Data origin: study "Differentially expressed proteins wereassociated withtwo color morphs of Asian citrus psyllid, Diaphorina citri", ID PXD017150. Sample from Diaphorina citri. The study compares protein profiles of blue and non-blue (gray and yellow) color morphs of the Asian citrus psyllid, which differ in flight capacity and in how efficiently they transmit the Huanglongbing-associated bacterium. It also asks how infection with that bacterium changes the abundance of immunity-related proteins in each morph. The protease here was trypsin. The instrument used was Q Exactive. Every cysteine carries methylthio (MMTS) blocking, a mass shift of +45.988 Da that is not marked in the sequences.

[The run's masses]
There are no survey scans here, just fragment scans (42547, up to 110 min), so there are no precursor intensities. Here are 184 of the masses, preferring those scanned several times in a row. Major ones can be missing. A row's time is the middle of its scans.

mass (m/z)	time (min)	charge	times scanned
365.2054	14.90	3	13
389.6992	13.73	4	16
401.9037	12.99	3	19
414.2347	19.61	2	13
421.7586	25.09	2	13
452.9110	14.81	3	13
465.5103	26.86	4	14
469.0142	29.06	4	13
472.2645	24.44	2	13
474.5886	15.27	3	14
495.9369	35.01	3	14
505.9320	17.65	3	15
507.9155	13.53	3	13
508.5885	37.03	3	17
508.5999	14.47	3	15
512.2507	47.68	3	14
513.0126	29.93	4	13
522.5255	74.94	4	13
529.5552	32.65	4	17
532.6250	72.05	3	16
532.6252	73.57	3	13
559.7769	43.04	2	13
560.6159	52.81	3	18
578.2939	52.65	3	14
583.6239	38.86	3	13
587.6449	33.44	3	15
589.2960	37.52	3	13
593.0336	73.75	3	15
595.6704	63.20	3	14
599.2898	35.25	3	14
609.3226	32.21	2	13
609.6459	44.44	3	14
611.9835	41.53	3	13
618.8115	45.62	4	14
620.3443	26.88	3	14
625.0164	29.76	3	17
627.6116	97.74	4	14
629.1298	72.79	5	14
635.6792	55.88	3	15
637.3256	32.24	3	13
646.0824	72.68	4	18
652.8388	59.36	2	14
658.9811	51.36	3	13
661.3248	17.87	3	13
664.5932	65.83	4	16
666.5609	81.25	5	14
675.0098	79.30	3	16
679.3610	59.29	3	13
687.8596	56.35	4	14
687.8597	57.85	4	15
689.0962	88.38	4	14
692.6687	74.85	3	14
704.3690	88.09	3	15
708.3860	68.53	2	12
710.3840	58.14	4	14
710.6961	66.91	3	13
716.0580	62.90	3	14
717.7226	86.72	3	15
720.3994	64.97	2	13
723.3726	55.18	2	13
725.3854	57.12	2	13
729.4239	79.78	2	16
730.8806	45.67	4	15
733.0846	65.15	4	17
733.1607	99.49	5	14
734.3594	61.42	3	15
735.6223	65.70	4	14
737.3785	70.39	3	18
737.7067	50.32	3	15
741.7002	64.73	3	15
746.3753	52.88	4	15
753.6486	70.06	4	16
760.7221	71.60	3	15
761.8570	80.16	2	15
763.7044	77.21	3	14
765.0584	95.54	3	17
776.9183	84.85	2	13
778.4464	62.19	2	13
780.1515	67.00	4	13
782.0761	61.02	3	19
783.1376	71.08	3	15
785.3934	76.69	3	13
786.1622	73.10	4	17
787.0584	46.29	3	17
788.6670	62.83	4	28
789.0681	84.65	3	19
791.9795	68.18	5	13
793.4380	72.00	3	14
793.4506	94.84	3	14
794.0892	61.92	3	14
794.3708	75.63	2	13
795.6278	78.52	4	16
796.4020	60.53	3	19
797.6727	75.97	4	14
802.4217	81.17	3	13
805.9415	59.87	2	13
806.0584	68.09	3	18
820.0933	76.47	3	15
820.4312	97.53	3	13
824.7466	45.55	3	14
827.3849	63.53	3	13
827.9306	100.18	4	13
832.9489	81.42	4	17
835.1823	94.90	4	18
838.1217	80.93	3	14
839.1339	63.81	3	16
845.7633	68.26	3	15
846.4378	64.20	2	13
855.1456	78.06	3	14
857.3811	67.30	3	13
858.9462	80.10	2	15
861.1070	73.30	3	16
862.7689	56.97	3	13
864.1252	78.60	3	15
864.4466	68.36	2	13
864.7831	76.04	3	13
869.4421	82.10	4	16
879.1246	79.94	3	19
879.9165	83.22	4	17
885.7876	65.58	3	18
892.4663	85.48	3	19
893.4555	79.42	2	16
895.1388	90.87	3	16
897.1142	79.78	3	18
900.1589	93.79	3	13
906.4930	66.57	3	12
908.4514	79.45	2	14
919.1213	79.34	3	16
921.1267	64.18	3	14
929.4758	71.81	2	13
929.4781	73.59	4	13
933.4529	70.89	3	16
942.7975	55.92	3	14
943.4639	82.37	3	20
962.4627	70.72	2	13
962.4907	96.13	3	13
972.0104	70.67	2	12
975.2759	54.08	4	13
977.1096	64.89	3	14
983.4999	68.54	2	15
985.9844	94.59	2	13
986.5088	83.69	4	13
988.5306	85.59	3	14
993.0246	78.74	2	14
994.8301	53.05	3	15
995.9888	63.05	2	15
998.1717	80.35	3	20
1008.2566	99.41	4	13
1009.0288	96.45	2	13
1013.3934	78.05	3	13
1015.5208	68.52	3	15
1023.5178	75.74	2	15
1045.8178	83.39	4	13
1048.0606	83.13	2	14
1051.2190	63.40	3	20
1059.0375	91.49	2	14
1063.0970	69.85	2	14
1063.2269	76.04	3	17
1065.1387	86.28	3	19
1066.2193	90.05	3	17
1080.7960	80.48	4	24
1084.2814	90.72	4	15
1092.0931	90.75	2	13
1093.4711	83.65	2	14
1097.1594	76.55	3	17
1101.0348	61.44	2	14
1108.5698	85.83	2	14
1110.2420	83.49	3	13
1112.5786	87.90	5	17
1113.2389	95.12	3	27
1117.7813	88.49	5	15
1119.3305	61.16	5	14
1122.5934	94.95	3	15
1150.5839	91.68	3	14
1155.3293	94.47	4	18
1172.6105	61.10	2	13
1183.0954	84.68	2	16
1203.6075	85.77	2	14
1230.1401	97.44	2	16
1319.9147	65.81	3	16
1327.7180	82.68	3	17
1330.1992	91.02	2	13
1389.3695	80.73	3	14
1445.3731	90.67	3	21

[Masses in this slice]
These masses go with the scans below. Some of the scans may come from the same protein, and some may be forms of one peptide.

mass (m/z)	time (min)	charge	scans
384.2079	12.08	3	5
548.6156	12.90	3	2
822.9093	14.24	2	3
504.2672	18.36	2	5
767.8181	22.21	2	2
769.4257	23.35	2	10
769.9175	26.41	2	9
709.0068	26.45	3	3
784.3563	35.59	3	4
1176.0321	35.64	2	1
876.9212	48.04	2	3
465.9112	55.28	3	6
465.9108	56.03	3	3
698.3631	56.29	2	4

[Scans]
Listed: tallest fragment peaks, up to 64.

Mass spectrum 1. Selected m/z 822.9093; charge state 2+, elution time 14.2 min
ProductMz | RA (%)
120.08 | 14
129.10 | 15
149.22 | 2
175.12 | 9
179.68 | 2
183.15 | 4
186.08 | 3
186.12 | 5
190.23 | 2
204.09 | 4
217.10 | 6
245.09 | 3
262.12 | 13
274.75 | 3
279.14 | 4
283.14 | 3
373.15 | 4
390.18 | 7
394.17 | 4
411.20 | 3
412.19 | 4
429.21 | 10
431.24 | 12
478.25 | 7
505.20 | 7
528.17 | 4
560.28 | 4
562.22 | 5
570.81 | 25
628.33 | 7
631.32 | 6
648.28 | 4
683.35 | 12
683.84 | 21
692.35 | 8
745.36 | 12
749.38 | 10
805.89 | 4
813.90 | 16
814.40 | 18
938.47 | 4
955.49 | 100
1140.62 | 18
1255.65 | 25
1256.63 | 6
Peaks accounted for: 175.12 y1, 431.24 y3, 560.28 y4, 631.32 y5, 745.36 y6, 955.49 y8, 478.25 y8++, 1140.62 y10, 570.81 y10++, 1255.65 y11, 628.33 y11++, 692.35 y12++, 749.38 y13++, 262.12 b2, 390.18 b3, 505.20 b4, 562.22 b5, 938.47 y8-NH3, 683.35 y12-H2O++, 683.84 y12-NH3++, 245.09 b2-NH3, 373.15 b3-NH3, 813.90 precursor-H2O++, 814.40 precursor-NH3++, 186.12 GK internal, 429.21 QN[Deamidated]GK internal, 120.08 immonium F
Candidate: FNQN[Deamidated]GKPLNAEQQR, 99%

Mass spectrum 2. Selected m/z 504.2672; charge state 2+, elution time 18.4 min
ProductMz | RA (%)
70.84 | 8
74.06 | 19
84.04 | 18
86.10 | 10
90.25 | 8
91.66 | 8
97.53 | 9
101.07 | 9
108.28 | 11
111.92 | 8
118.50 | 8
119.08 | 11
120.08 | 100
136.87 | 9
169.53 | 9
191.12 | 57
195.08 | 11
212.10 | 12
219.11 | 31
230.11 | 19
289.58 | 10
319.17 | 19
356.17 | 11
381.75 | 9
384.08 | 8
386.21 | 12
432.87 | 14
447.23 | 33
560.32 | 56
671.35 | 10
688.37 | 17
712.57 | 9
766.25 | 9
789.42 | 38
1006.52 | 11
Peaks accounted for: 319.17 y3, 447.23 y4, 560.32 y5, 688.37 y6, 789.42 y7, 219.11 b2, 386.21 y7-H2O++, 671.35 b6-H2O, 191.12 a2, 212.10 TQ-H2O internal, 230.11 TQ internal, 74.06 immonium T, 84.04 immonium Q-NH3, 86.10 immonium L/I, 101.07 immonium Q, 120.08 immonium F
Candidate: FATQLQSGR, 99%

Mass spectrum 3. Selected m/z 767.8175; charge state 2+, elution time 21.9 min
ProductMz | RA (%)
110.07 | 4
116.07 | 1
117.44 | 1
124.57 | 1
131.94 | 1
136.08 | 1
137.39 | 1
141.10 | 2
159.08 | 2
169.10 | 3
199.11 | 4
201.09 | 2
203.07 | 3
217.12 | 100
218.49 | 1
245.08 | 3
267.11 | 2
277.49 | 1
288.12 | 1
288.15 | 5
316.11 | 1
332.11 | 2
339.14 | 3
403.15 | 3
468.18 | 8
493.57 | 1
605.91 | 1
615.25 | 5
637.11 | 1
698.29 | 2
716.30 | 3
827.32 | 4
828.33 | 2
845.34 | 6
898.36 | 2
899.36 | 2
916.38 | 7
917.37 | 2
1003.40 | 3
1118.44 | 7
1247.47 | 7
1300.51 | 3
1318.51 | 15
Peaks accounted for: 217.12 y2, 288.15 y3, 339.14 b3, 468.18 b4, 615.25 b5, 716.30 b6, 845.34 b7, 916.38 b8, 1003.40 b9, 1118.44 b10, 1247.47 b11, 1318.51 b12, 199.11 y2-H2O, 698.29 b6-H2O, 827.32 b7-H2O, 898.36 b8-H2O, 899.36 b8-NH3, 1300.51 b12-H2O, 141.10 AP-CO internal, 159.08 AS internal, 169.10 AP internal, 201.09 EA internal, 203.07 SD internal, 245.08 DE internal, 267.11 HE internal, 316.11 DEA internal, 332.11 SDE internal, 403.15 EASD internal, 110.07 immonium H
Candidate: NSHEFTEASDEAPT, 99%

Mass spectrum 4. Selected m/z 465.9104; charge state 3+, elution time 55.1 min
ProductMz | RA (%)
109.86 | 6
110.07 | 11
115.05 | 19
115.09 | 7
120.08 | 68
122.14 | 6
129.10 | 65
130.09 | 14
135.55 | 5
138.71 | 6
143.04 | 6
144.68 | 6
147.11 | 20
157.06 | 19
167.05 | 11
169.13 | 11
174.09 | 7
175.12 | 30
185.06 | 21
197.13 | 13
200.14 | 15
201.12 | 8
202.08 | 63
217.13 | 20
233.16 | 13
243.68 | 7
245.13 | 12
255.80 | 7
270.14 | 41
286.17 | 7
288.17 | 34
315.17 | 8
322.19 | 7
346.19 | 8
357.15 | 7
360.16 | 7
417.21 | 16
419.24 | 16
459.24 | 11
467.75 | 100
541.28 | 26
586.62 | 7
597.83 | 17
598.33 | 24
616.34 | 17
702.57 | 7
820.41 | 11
Peaks accounted for: 175.12 y1, 322.19 y2, 419.24 y3, 288.17 y4++, 467.75 y7++, 541.28 y8++, 597.83 y9++, 202.08 b2, 315.17 b3, 820.41 y6-NH3, 459.24 y7-NH3++, 185.06 b2-NH3, 174.09 a2, 217.13 FP-CO internal, 245.13 FP internal, 120.08 immonium F, 598.33 y9++ 13C
Candidate: SNLFPFDRPFR, 99%

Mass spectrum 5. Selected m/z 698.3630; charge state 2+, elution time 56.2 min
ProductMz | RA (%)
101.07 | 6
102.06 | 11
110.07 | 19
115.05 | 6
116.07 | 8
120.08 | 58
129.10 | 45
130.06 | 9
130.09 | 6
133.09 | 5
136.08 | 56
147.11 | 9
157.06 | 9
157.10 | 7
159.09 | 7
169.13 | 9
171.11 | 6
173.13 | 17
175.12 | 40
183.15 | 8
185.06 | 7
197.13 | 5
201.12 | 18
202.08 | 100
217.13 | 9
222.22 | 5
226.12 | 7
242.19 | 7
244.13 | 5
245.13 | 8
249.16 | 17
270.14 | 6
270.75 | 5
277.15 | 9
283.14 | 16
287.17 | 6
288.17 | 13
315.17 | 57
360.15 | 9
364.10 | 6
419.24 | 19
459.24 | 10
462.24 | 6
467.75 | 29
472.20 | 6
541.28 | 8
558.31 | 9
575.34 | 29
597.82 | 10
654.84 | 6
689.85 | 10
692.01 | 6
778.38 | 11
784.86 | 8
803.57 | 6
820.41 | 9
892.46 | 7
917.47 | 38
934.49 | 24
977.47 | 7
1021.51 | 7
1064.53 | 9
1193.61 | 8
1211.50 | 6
The same neutral mass as scan 4, in a different charge state. The peaks in common include scan 4's b2, b3, y1, y3, y7++, y8++ and y9++.
Peaks accounted for: 175.12 y1, 419.24 y3, 575.34 y4, 934.49 y7, 467.75 y7++, 541.28 y8++, 597.82 y9++, 654.84 y10++, 202.08 b2, 315.17 b3, 462.24 b4, 558.31 y4-NH3, 820.41 y6-NH3, 917.47 y7-NH3, 459.24 y7-NH3++, 1064.53 y8-NH3, 185.06 b2-NH3, 287.17 a3, 689.85 precursor-NH3++, 217.13 FP-CO internal, 245.13 FP internal, 360.15 PFD internal, 120.08 immonium F
Candidate: SNLFPFDRPFR, 99%

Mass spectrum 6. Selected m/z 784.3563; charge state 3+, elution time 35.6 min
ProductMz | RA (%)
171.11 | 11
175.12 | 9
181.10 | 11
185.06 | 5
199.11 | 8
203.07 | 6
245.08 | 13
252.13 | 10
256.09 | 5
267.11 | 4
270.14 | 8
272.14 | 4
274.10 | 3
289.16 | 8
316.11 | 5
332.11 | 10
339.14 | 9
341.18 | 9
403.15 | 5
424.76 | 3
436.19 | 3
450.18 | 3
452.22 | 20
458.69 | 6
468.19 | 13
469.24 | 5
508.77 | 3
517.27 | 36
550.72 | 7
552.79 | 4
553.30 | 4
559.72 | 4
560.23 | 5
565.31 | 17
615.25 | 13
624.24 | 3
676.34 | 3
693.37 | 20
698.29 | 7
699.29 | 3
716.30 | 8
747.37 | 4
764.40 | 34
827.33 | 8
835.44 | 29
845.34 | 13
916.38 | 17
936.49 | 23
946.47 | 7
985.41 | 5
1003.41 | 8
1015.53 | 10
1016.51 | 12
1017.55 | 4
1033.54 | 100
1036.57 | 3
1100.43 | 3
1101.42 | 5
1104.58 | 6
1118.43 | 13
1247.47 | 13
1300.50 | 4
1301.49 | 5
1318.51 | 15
Against scan 3, this peptide measures about 816.43 Da heavier. The peaks in common include that scan's b5, b6, b7, b8, b9, b10, b11 and b12. Moved by the same mass: scan 3's y2 to 1033.54 (y9 here), y3 to 1104.58 (y10 here).
Peaks accounted for: 175.12 y1, 289.16 y2, 452.22 y3, 565.31 y4, 693.37 y5, 764.40 y6, 835.44 y7, 936.49 y8, 1033.54 y9, 517.27 y9++, 1104.58 y10, 552.79 y10++, 339.14 b3, 468.19 b4, 615.25 b5, 716.30 b6, 845.34 b7, 916.38 b8, 458.69 b8++, 1003.41 b9, 1118.43 b10, 559.72 b10++, 1247.47 b11, 624.24 b11++, 1318.51 b12, 272.14 y2-NH3, 676.34 y5-NH3, 747.37 y6-NH3, 1015.53 y9-H2O, 1016.51 y9-NH3, 185.06 b2-NH3, 698.29 b6-H2O, 827.33 b7-H2O, 450.18 b8-NH3++, 985.41 b9-H2O, 1100.43 b10-H2O, 1101.42 b10-NH3, 550.72 b10-H2O++, 1300.50 b12-H2O, 1301.49 b12-NH3, 699.29 b13-H2O++, 171.11 PT-CO internal, 181.10 PT-H2O internal, 199.11 PT internal, 203.07 SD internal, 245.08 DE internal, 252.13 APT-H2O internal, 256.09 ASD-H2O internal, 267.11 HE internal, 270.14 APT internal, 274.10 ASD internal, 316.11 DEA internal, 332.11 SDE internal, 341.18 APTA internal, 403.15 EASD internal, 469.24 PTAAQ internal, 553.30 y10++ 13C
Candidate: NSHEFTEASDEAPTAAQIYNR, 99%

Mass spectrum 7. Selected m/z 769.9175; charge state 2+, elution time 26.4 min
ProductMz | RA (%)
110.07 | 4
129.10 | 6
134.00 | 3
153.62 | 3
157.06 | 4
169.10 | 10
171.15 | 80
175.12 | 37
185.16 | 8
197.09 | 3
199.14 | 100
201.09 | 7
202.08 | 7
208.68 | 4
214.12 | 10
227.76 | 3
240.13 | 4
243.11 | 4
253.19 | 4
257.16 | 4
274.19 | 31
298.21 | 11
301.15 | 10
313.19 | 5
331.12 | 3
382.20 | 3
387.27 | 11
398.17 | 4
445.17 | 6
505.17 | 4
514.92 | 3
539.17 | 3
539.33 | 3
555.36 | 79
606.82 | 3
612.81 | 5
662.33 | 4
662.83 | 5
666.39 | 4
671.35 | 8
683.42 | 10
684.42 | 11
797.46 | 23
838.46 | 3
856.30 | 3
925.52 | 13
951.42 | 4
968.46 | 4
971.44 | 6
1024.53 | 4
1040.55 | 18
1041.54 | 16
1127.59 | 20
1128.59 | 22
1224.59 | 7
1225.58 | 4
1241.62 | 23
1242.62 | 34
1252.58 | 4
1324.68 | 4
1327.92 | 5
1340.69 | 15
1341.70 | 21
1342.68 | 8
Peaks accounted for: 175.12 y1, 274.19 y2, 387.27 y3, 555.36 y5, 683.42 y6, 797.46 y7, 925.52 y8, 1040.55 y9, 1127.59 y10, 1241.62 y11, 1340.69 y12, 199.14 b2, 298.21 b3, 257.16 y2-NH3, 666.39 y6-NH3, 1224.59 y11-NH3, 662.33 y12-NH3++, 171.15 a2, 169.10 PA internal, 202.08 NS internal, 214.12 VN internal, 243.11 QN internal, 301.15 VNS internal, 313.19 VVN internal, 331.12 SN[Deamidated]Q internal, 445.17 NSN[Deamidated]Q internal, 662.83 y12-NH3++ 13C, 1128.59 y10 13C, 1242.62 y11 13C, 1341.70 y12 13C
Candidate: VVVNSN[Deamidated]QNQPAIVR, 99%

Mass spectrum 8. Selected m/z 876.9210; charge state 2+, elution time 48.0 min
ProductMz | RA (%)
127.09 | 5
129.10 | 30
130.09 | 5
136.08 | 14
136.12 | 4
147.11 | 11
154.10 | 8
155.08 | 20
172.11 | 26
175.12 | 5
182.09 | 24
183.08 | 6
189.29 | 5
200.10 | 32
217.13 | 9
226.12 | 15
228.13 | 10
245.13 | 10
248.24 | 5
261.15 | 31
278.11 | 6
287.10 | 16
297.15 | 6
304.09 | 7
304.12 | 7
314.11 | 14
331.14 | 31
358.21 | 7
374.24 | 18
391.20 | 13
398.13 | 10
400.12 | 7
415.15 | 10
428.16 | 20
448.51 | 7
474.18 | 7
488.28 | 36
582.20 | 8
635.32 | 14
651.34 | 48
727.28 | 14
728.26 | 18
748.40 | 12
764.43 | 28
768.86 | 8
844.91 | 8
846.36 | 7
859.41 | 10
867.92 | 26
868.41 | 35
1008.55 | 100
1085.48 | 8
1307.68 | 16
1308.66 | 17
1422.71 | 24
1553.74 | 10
Peaks accounted for: 147.11 y1, 261.15 y2, 374.24 y3, 488.28 y4, 651.34 y5, 764.43 y6, 1008.55 y8, 1307.68 y11, 1422.71 y12, 1553.74 y13, 200.10 b2, 331.14 b3, 129.10 y1-H2O, 130.09 y1-NH3, 768.86 y13-NH3++, 182.09 b2-H2O, 183.08 b2-NH3, 314.11 b3-NH3, 428.16 b4-H2O, 727.28 b7-H2O, 728.26 b7-NH3, 172.11 a2, 867.92 precursor-H2O++, 868.41 precursor-NH3++, 217.13 PF-CO internal, 226.12 QP internal, 228.13 NL internal, 245.13 PF internal, 278.11 YN internal, 287.10 N[Deamidated]GN internal, 304.09 MN[Deamidated]G internal, 358.21 PFL internal, 391.20 LYN internal, 415.15 N[Deamidated]GNQ internal, 635.32 PFLYN internal, 748.40 PFLYNL internal, 136.08 immonium Y
Candidate: QAMN[Deamidated]GNQPFLYNLNK, 70%; QAMNGN[Deamidated]QPFLYNLNK, 25%
Same sequence; the site is what is uncertain.

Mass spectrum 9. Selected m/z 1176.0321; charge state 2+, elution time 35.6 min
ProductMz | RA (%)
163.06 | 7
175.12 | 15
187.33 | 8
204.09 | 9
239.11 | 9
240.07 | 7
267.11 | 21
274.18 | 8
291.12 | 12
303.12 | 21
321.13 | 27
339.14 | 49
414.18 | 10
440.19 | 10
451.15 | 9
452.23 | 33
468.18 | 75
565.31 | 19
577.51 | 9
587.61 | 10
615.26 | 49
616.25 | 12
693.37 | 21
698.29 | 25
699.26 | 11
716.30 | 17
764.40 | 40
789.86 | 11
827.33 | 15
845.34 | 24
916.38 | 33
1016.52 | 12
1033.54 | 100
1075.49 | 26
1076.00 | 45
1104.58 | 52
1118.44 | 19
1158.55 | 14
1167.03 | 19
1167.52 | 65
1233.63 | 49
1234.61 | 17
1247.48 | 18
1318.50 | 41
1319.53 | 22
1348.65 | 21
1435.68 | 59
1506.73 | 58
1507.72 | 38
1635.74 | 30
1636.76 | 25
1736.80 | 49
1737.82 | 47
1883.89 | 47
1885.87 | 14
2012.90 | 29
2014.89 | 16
Same neutral mass as scan 6, in a different charge state and at about the same time. The peaks in common include that scan's b12, y1, y3, y4, y5, y6, y9 and y10.
Peaks accounted for: 175.12 y1, 452.23 y3, 565.31 y4, 693.37 y5, 764.40 y6, 1033.54 y9, 1104.58 y10, 1233.63 y11, 1348.65 y12, 1435.68 y13, 1506.73 y14, 1635.74 y15, 1736.80 y16, 1883.89 y17, 2012.90 y18, 1075.49 y19++, 339.14 b3, 468.18 b4, 615.26 b5, 716.30 b6, 845.34 b7, 916.38 b8, 1118.44 b10, 1247.48 b11, 1318.50 b12, 1016.52 y9-NH3, 321.13 b3-H2O, 451.15 b4-NH3, 698.29 b6-H2O, 699.26 b6-NH3, 827.33 b7-H2O, 440.19 a4, 1167.03 precursor-H2O++, 1167.52 precursor-NH3++, 239.11 HE-CO internal, 267.11 HE internal, 414.18 HEF internal, 1076.00 y19++ 13C
Candidate: NSHEFTEASDEAPTAAQIYNR, 99%

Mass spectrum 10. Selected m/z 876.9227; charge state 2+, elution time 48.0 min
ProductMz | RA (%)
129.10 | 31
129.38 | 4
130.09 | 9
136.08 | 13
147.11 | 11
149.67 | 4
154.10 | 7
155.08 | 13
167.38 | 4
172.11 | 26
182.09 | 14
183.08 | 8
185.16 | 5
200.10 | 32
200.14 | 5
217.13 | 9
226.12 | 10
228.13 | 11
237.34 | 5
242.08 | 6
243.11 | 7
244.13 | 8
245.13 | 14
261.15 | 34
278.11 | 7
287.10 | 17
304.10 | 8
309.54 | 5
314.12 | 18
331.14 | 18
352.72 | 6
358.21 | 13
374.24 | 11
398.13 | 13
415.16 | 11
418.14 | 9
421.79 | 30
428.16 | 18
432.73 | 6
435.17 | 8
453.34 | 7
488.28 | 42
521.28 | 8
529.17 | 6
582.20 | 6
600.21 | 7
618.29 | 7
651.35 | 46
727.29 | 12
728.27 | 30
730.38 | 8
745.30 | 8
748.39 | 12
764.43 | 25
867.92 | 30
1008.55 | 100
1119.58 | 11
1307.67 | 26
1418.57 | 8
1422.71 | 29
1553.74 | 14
Peaks accounted for: 147.11 y1, 261.15 y2, 374.24 y3, 488.28 y4, 651.35 y5, 764.43 y6, 1008.55 y8, 1307.67 y11, 1422.71 y12, 1553.74 y13, 200.10 b2, 331.14 b3, 745.30 b7, 129.10 y1-H2O, 130.09 y1-NH3, 244.13 y2-NH3, 1119.58 y9-NH3, 182.09 b2-H2O, 183.08 b2-NH3, 314.12 b3-NH3, 428.16 b4-H2O, 600.21 b6-NH3, 727.29 b7-H2O, 728.27 b7-NH3, 172.11 a2, 867.92 precursor-H2O++, 200.14 NL-CO internal, 217.13 PF-CO internal, 226.12 QP internal, 228.13 NL internal, 243.11 NQ internal, 245.13 PF internal, 278.11 YN internal, 287.10 N[Deamidated]GN internal, 304.10 MN[Deamidated]G internal, 358.21 PFL internal, 415.16 N[Deamidated]GNQ internal, 418.14 MN[Deamidated]GN internal, 521.28 PFLY internal, 136.08 immonium Y
Candidate: QAMN[Deamidated]GNQPFLYNLNK, 99%

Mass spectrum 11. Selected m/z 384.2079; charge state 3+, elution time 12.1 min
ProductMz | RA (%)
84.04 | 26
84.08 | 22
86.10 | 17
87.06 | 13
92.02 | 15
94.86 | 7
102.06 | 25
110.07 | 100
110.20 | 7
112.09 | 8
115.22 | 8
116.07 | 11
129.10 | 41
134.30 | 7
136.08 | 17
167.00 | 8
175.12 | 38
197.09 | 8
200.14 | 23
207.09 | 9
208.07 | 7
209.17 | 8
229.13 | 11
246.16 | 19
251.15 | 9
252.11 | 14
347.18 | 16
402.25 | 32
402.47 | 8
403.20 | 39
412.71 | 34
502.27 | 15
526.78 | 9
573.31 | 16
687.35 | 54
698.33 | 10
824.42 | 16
Peaks accounted for: 175.12 y1, 403.20 y3, 502.27 y4, 573.31 y5, 687.35 y6, 412.71 y7++, 197.09 b2-NH3, 251.15 IH internal, 252.11 HN internal, 86.10 immonium L/I, 87.06 immonium N, 110.07 immonium H, 112.09 immonium R-NH3
Candidate: VNIHNAVNNR, 99%

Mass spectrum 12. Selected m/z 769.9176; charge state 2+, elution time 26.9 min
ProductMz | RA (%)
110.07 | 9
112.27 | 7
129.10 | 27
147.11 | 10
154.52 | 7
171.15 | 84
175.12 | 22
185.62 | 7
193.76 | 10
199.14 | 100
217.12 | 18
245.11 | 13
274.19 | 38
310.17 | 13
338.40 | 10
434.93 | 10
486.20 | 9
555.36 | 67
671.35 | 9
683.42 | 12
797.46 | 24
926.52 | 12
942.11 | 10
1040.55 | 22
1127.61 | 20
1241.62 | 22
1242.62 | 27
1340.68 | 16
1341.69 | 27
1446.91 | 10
The same precursor as scan 7. Shared peaks include that scan's b2, y1, y2, y5, y6, y7, y9 and y11.
Peaks accounted for: 175.12 y1, 274.19 y2, 555.36 y5, 683.42 y6, 797.46 y7, 1040.55 y9, 1241.62 y11, 199.14 b2, 171.15 a2, 486.20 N[Deamidated]QNQ internal, 1242.62 y11 13C
Candidate: VVVNSN[Deamidated]QNQPAIVR, 60%; VVVNSNQ[Deamidated]NQPAIVR, 20%; VVVNSNQN[Deamidated]QPAIVR, 10%; VVVN[Deamidated]SNQNQPAIVR, 5%
Same sequence; the site is what is uncertain.

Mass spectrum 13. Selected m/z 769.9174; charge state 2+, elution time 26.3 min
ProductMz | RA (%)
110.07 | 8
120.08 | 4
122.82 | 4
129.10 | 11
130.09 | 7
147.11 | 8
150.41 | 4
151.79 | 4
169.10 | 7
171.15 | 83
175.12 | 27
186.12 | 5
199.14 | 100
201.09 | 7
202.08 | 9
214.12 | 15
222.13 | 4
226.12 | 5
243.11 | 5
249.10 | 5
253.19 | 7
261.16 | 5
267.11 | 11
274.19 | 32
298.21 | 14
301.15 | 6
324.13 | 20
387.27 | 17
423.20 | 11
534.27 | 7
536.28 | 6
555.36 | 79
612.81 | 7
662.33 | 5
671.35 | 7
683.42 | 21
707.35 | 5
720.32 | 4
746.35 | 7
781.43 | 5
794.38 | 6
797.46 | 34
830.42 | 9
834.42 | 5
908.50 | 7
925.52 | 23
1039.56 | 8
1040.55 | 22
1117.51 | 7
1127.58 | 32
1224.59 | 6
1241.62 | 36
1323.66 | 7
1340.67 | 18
Same precursor as scan 7 and at about the same time. The peaks in common include that scan's y3, y5, y6, y7, y8, y9, y10 and y11.
Peaks accounted for: 175.12 y1, 274.19 y2, 387.27 y3, 555.36 y5, 683.42 y6, 797.46 y7, 925.52 y8, 1040.55 y9, 1127.58 y10, 1241.62 y11, 199.14 b2, 298.21 b3, 908.50 y8-NH3, 1224.59 y11-NH3, 1323.66 y12-NH3, 171.15 a2, 169.10 PA internal, 186.12 VN-CO internal, 202.08 NS internal, 214.12 VN internal, 226.12 QP internal, 243.11 QN internal, 301.15 VNS internal
Candidate: VVVNSN[Deamidated]QNQPAIVR, 98%

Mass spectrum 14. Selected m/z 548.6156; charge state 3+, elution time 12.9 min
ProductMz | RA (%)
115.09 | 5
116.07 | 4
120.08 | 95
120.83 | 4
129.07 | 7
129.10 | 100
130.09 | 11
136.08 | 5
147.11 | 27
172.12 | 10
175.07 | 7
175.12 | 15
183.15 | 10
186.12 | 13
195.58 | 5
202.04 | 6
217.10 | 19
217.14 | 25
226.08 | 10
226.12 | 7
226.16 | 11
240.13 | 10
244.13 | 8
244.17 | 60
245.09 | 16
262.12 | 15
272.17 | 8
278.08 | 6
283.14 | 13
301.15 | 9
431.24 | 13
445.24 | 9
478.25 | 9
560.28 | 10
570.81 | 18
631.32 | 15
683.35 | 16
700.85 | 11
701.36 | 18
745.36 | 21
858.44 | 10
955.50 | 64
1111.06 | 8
Against scan 1, the neutral mass is about 0.98 Da lighter. The peaks in common include that scan's y1, y3, y4, y5, y6, y8, y8++ and y10++.
Peaks accounted for: 175.12 y1, 431.24 y3, 560.28 y4, 631.32 y5, 745.36 y6, 858.44 y7, 955.50 y8, 478.25 y8++, 570.81 y10++, 262.12 b2, 683.35 y12-NH3++, 245.09 b2-NH3, 186.12 GK internal, 226.16 KP internal, 120.08 immonium F
Candidate: FNQNGKPLNAEQQR, 99%

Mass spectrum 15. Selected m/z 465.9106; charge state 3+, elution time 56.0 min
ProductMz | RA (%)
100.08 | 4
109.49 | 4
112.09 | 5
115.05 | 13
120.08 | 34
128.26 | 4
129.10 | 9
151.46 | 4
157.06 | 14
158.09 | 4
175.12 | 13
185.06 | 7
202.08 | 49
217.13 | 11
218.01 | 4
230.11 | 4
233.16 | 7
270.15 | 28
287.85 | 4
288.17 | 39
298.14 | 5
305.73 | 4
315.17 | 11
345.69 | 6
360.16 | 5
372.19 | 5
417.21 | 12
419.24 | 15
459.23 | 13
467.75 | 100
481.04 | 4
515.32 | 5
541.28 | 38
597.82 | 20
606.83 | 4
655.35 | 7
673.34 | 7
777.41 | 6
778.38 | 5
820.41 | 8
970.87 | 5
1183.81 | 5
Same precursor as scan 4. The peaks in common include that scan's b2, b3, y1, y3, y4++, y7++, y8++ and y9++.
Peaks accounted for: 175.12 y1, 419.24 y3, 288.17 y4++, 345.69 y5++, 467.75 y7++, 541.28 y8++, 597.82 y9++, 202.08 b2, 315.17 b3, 158.09 y1-NH3, 673.34 y5-NH3, 820.41 y6-NH3, 459.23 y7-NH3++, 185.06 b2-NH3, 298.14 b3-NH3, 360.16 PFD internal, 112.09 immonium R-NH3, 120.08 immonium F
Candidate: SNLFPFDRPFR, 99%

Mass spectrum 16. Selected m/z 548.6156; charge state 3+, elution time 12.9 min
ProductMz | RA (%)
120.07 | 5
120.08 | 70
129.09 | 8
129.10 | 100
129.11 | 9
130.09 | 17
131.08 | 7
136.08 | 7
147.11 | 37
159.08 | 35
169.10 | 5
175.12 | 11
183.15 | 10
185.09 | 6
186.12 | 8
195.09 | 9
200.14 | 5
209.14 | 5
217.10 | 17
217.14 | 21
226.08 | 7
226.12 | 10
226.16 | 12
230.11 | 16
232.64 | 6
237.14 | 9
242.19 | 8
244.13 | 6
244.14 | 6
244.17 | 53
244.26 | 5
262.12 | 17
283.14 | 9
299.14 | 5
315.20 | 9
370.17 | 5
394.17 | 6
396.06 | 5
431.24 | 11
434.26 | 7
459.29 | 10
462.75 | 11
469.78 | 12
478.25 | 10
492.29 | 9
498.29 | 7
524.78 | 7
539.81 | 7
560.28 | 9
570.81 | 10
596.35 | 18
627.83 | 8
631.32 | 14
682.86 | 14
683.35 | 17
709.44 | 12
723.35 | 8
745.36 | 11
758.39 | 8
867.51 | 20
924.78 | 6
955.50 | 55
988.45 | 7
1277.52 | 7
The same precursor as scan 14 and at about the same time. Shared peaks include that scan's y1, y3, y4, y5, y6, y8, y8++ and y10++.
Peaks accounted for: 175.12 y1, 431.24 y3, 560.28 y4, 631.32 y5, 745.36 y6, 955.50 y8, 478.25 y8++, 570.81 y10++, 627.83 y11++, 262.12 b2, 682.86 y12-H2O++, 683.35 y12-NH3++, 120.08 immonium F
Candidate: FNQNGKPLNAEQQR, 99%

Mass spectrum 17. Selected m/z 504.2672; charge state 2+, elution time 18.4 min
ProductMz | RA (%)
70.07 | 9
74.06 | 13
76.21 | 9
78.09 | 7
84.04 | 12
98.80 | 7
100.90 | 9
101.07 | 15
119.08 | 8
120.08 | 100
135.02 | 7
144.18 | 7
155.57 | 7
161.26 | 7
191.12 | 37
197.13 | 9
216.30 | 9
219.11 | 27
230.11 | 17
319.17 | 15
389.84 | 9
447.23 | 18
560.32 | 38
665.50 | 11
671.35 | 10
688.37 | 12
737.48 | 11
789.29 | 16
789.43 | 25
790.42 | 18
The same precursor as scan 2 and at about the same time. The peaks in common include that scan's b2, y3, y4, y5, y6 and y7.
Peaks accounted for: 319.17 y3, 447.23 y4, 560.32 y5, 688.37 y6, 789.43 y7, 219.11 b2, 671.35 b6-H2O, 191.12 a2, 230.11 TQ internal, 74.06 immonium T, 84.04 immonium Q-NH3, 101.07 immonium Q, 120.08 immonium F
Candidate: FATQLQSGR, 99%

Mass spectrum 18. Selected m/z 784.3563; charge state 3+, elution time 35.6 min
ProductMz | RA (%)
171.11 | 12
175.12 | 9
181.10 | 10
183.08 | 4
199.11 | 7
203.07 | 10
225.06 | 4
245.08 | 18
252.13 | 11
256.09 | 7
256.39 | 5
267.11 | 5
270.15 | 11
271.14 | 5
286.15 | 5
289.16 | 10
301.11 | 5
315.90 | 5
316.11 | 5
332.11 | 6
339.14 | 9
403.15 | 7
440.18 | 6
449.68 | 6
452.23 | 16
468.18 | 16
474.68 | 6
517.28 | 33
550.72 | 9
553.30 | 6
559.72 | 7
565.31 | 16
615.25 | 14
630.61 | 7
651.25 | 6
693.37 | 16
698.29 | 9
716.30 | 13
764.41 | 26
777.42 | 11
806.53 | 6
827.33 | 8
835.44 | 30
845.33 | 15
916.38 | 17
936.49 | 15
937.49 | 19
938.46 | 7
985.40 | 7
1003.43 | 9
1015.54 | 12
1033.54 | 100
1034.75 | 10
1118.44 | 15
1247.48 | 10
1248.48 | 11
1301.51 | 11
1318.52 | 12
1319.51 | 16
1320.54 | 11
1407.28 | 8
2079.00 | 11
The same precursor as scan 6 and at about the same time. The peaks in common include that scan's y3, y4, y5, y6, y7, y8, y9 and y9++.
Peaks accounted for: 175.12 y1, 289.16 y2, 452.23 y3, 565.31 y4, 693.37 y5, 764.41 y6, 835.44 y7, 936.49 y8, 1033.54 y9, 517.28 y9++, 339.14 b3, 468.18 b4, 615.25 b5, 716.30 b6, 916.38 b8, 1118.44 b10, 559.72 b10++, 1247.48 b11, 1318.52 b12, 1015.54 y9-H2O, 698.29 b6-H2O, 827.33 b7-H2O, 985.40 b9-H2O, 550.72 b10-H2O++, 651.25 b12-NH3++, 171.11 PT-CO internal, 181.10 PT-H2O internal, 199.11 PT internal, 203.07 SD internal, 245.08 DE internal, 252.13 APT-H2O internal, 267.11 HE internal, 270.15 APT internal, 271.14 AAQ internal, 316.11 DEA internal, 332.11 SDE internal, 403.15 EASD internal, 1248.48 b11 13C
Candidate: NSHEFTEASDEAPTAAQIYNR, 99%

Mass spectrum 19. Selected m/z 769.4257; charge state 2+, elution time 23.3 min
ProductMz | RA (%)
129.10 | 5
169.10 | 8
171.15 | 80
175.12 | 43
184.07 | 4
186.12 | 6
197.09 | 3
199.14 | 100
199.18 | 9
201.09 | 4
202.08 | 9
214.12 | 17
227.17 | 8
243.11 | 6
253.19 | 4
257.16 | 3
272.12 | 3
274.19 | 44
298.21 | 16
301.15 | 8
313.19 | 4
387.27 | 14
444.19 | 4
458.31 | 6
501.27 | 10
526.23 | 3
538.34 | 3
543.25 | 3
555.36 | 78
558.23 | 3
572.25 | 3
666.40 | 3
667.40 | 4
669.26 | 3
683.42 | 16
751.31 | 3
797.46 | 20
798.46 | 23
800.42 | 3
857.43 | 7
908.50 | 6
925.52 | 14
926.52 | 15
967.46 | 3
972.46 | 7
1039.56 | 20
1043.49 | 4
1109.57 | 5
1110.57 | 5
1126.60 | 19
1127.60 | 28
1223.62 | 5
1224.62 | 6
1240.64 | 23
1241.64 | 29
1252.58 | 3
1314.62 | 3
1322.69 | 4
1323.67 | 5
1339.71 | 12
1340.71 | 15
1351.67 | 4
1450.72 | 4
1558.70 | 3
Compared with scan 13, this peptide measures about 0.98 Da lighter. Shared peaks include scan 13's b3, y1, y2, y3, y5, y6, y7 and y8. Moved by the same mass: that scan's y9 to 1039.56, y10 to 1126.60, y11 to 1240.64.
Peaks accounted for: 175.12 y1, 274.19 y2, 387.27 y3, 458.31 y4, 555.36 y5, 683.42 y6, 797.46 y7, 925.52 y8, 1039.56 y9, 1126.60 y10, 1240.64 y11, 1339.71 y12, 199.14 b2, 298.21 b3, 257.16 y2-NH3, 538.34 y5-NH3, 666.40 y6-NH3, 908.50 y8-NH3, 1109.57 y10-NH3, 1223.62 y11-NH3, 1322.69 y12-NH3, 171.15 a2, 169.10 PA internal, 184.07 NS-H2O internal, 186.12 VN-CO internal, 202.08 NS internal, 214.12 VN internal, 243.11 NQ internal, 301.15 VNS internal, 313.19 VVN internal, 444.19 NSNQ internal, 926.52 y8 13C, 1110.57 y10-NH3 13C, 1224.62 y11-NH3 13C, 1241.64 y11 13C, 1340.71 y12 13C
Candidate: VVVNSNQNQPAIVR, 99%

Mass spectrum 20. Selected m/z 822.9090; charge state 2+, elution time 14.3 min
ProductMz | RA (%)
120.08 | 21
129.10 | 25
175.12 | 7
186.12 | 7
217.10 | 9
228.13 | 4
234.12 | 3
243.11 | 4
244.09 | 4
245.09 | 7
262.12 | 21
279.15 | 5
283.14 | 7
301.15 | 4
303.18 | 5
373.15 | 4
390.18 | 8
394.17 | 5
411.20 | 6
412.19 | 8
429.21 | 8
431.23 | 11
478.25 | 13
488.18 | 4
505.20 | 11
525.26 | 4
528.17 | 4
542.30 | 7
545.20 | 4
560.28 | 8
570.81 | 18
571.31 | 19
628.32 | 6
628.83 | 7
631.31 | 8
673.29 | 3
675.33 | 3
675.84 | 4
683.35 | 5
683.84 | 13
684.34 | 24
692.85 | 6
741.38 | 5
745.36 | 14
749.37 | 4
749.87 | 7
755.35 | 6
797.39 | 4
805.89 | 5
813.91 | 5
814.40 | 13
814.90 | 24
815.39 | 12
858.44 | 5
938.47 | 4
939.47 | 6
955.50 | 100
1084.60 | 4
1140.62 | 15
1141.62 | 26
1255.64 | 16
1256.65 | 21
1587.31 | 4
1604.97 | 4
The same precursor as scan 1 and at about the same time. The peaks in common include scan 1's y6, y8, y8++, y10, y10++, y11, y11++ and y13++.
Peaks accounted for: 175.12 y1, 303.18 y2, 431.23 y3, 560.28 y4, 631.31 y5, 745.36 y6, 858.44 y7, 955.50 y8, 478.25 y8++, 542.30 y9++, 1140.62 y10, 570.81 y10++, 1255.64 y11, 628.32 y11++, 749.37 y13++, 262.12 b2, 390.18 b3, 505.20 b4, 938.47 y8-NH3, 683.35 y12-H2O++, 683.84 y12-NH3++, 245.09 b2-NH3, 373.15 b3-NH3, 488.18 b4-NH3, 545.20 b5-NH3, 673.29 b6-NH3, 234.12 a2, 813.91 precursor-H2O++, 186.12 GK internal, 228.13 LN internal, 243.11 NQ internal, 244.09 QN[Deamidated] internal, 301.15 N[Deamidated]GK internal, 429.21 QN[Deamidated]GK internal, 525.26 PLNAE internal, 120.08 immonium F, 571.31 y10++ 13C, 749.87 y13++ 13C, 1256.65 y11 13C
Candidate: FNQN[Deamidated]GKPLNAEQQR, 99%

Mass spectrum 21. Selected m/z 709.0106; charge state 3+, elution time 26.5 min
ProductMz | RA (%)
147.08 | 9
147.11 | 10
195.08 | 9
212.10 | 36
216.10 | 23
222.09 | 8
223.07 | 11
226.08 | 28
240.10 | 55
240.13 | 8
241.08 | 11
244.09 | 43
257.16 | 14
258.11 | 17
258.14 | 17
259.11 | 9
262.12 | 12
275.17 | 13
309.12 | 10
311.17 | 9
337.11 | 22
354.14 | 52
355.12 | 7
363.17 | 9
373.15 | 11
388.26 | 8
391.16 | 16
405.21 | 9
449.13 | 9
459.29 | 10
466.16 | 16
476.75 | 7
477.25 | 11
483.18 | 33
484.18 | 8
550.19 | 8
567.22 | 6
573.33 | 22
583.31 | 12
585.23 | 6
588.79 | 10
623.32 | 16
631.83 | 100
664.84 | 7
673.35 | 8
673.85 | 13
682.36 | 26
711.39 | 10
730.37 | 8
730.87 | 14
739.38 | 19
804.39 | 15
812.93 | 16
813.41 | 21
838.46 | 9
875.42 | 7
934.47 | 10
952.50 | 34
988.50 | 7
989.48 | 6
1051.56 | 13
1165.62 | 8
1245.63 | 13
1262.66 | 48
Peaks accounted for: 147.11 y1, 275.17 y2, 388.26 y3, 459.29 y4, 573.33 y5, 838.46 y7, 952.50 y8, 476.75 y8++, 1051.56 y9, 1165.62 y10, 583.31 y10++, 1262.66 y11, 631.83 y11++, 682.36 y12++, 739.38 y13++, 812.93 y14++, 934.47 y16++, 258.11 b2, 257.16 y2-H2O, 258.14 y2-NH3, 1245.63 y11-NH3, 623.32 y11-NH3++, 673.35 y12-H2O++, 673.85 y12-NH3++, 730.37 y13-H2O++, 730.87 y13-NH3++, 804.39 y14-NH3++, 989.48 y17-H2O++, 240.10 b2-H2O, 241.08 b2-NH3, 354.14 b3-H2O, 355.12 b3-NH3, 483.18 b4-H2O, 212.10 PN internal, 216.10 NT internal, 226.08 NE-H2O internal, 244.09 NE internal, 262.12 FN internal, 311.17 PNV internal, 363.17 FNT internal, 373.15 NEF-H2O internal, 391.16 NEF internal
Candidate: EQNEFNTPNVNQHNALQK, 99%

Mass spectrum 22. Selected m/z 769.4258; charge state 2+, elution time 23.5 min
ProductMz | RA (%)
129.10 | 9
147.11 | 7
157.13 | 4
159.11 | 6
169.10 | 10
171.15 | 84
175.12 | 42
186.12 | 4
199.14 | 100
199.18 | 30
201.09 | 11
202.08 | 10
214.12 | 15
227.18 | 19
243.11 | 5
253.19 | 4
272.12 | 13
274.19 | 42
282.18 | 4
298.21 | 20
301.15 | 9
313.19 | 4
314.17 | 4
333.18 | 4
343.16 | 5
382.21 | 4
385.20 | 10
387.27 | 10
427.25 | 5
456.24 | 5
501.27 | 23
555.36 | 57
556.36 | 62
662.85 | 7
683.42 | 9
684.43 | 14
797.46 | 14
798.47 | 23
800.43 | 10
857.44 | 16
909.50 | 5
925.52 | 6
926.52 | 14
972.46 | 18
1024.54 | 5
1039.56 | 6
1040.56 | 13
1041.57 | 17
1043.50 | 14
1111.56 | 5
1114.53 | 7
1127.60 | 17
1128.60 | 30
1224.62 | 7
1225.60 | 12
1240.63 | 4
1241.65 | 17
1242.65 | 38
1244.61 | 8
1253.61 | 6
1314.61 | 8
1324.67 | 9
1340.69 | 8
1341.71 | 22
Same precursor as scan 19 and at about the same time. The peaks in common include scan 19's y2, y3, y5, y6, y7, y8, y9 and y11.
Peaks accounted for: 175.12 y1, 274.19 y2, 387.27 y3, 555.36 y5, 683.42 y6, 797.46 y7, 925.52 y8, 1039.56 y9, 1240.63 y11, 199.14 b2, 298.21 b3, 171.15 a2, 282.18 PAI internal, 301.15 VNS internal, 313.19 VVN internal
Candidate: VVVNSNQNQPAIVR, 99%

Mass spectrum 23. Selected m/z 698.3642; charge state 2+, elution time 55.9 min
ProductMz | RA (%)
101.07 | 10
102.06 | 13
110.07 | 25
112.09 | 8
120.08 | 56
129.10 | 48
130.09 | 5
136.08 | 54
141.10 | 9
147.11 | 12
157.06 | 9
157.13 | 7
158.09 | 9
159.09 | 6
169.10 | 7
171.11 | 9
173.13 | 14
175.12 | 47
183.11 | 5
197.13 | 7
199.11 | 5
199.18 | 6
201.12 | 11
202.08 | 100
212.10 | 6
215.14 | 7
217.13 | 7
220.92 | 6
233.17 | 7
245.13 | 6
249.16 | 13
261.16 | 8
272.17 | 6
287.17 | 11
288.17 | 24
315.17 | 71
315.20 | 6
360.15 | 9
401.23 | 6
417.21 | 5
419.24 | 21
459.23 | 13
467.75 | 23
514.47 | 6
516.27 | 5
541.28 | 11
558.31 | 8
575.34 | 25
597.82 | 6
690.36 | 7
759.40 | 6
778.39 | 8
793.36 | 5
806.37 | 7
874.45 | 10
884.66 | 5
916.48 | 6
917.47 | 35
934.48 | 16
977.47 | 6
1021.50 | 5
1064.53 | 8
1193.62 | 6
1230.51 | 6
The same precursor as scan 5 and at about the same time. Shared peaks include scan 5's b3, y1, y3, y4, y7, y7++, y8++ and y9++.
Peaks accounted for: 175.12 y1, 419.24 y3, 575.34 y4, 690.36 y5, 934.48 y7, 467.75 y7++, 541.28 y8++, 597.82 y9++, 202.08 b2, 315.17 b3, 977.47 b8, 158.09 y1-NH3, 401.23 y3-H2O, 558.31 y4-NH3, 916.48 y7-H2O, 917.47 y7-NH3, 459.23 y7-NH3++, 1064.53 y8-NH3, 287.17 a3, 217.13 FP-CO internal, 233.17 LF-CO internal, 245.13 FP internal, 261.16 LF internal, 360.15 PFD internal, 112.09 immonium R-NH3, 120.08 immonium F
Candidate: SNLFPFDRPFR, 99%

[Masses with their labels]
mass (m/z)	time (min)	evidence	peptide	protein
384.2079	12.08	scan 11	VNIHNAVNNR	Allergen Cr-PI (A0A1S4EI64)
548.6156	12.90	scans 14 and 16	FNQNGKPLNAEQQR	Allergen Cr-PI (A0A1S4EI64)
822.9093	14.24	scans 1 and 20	FNQN[Deamidated]GKPLNAEQQR	Allergen Cr-PI (A0A1S4EI64)
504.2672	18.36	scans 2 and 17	FATQLQSGR	Allergen Cr-PI (A0A1S4EI64)
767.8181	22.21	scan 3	NSHEFTEASDEAPT	Allergen Cr-PI (A0A1S4EI64)
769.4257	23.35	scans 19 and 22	VVVNSNQNQPAIVR	Allergen Cr-PI (A0A1S4EI64)
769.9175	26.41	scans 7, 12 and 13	VVVNSN[Deamidated]QNQPAIVR	Allergen Cr-PI (A0A1S4EI64)
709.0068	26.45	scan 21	EQNEFNTPNVNQHNALQK	Allergen Cr-PI (A0A1S4EI64)
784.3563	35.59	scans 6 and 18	NSHEFTEASDEAPTAAQIYNR	Allergen Cr-PI (A0A1S4EI64)
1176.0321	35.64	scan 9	NSHEFTEASDEAPTAAQIYNR	Allergen Cr-PI (A0A1S4EI64)
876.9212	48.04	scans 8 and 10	QAMN[Deamidated]GNQPFLYNLNK	Allergen Cr-PI (A0A1S4EI64)
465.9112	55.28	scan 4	SNLFPFDRPFR	Allergen Cr-PI (A0A1S4EI64)
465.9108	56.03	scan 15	SNLFPFDRPFR	Allergen Cr-PI (A0A1S4EI64)
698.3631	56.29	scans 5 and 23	SNLFPFDRPFR	Allergen Cr-PI (A0A1S4EI64)

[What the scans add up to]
- Scans 1, 2, 3, 4, 5, 6, 7, 8, 9, 10, 11, 12, 13, 14, 15, 16, 17, 18, 19, 20, 21, 22 and 23: 9 peptides of Allergen Cr-PI (LOC103514781, A0A1S4EI64). These scans cover residues 598-607, 782-795, 802-815, 824-832, 838-858, 861-875 and 933-961 of its 1078 residues.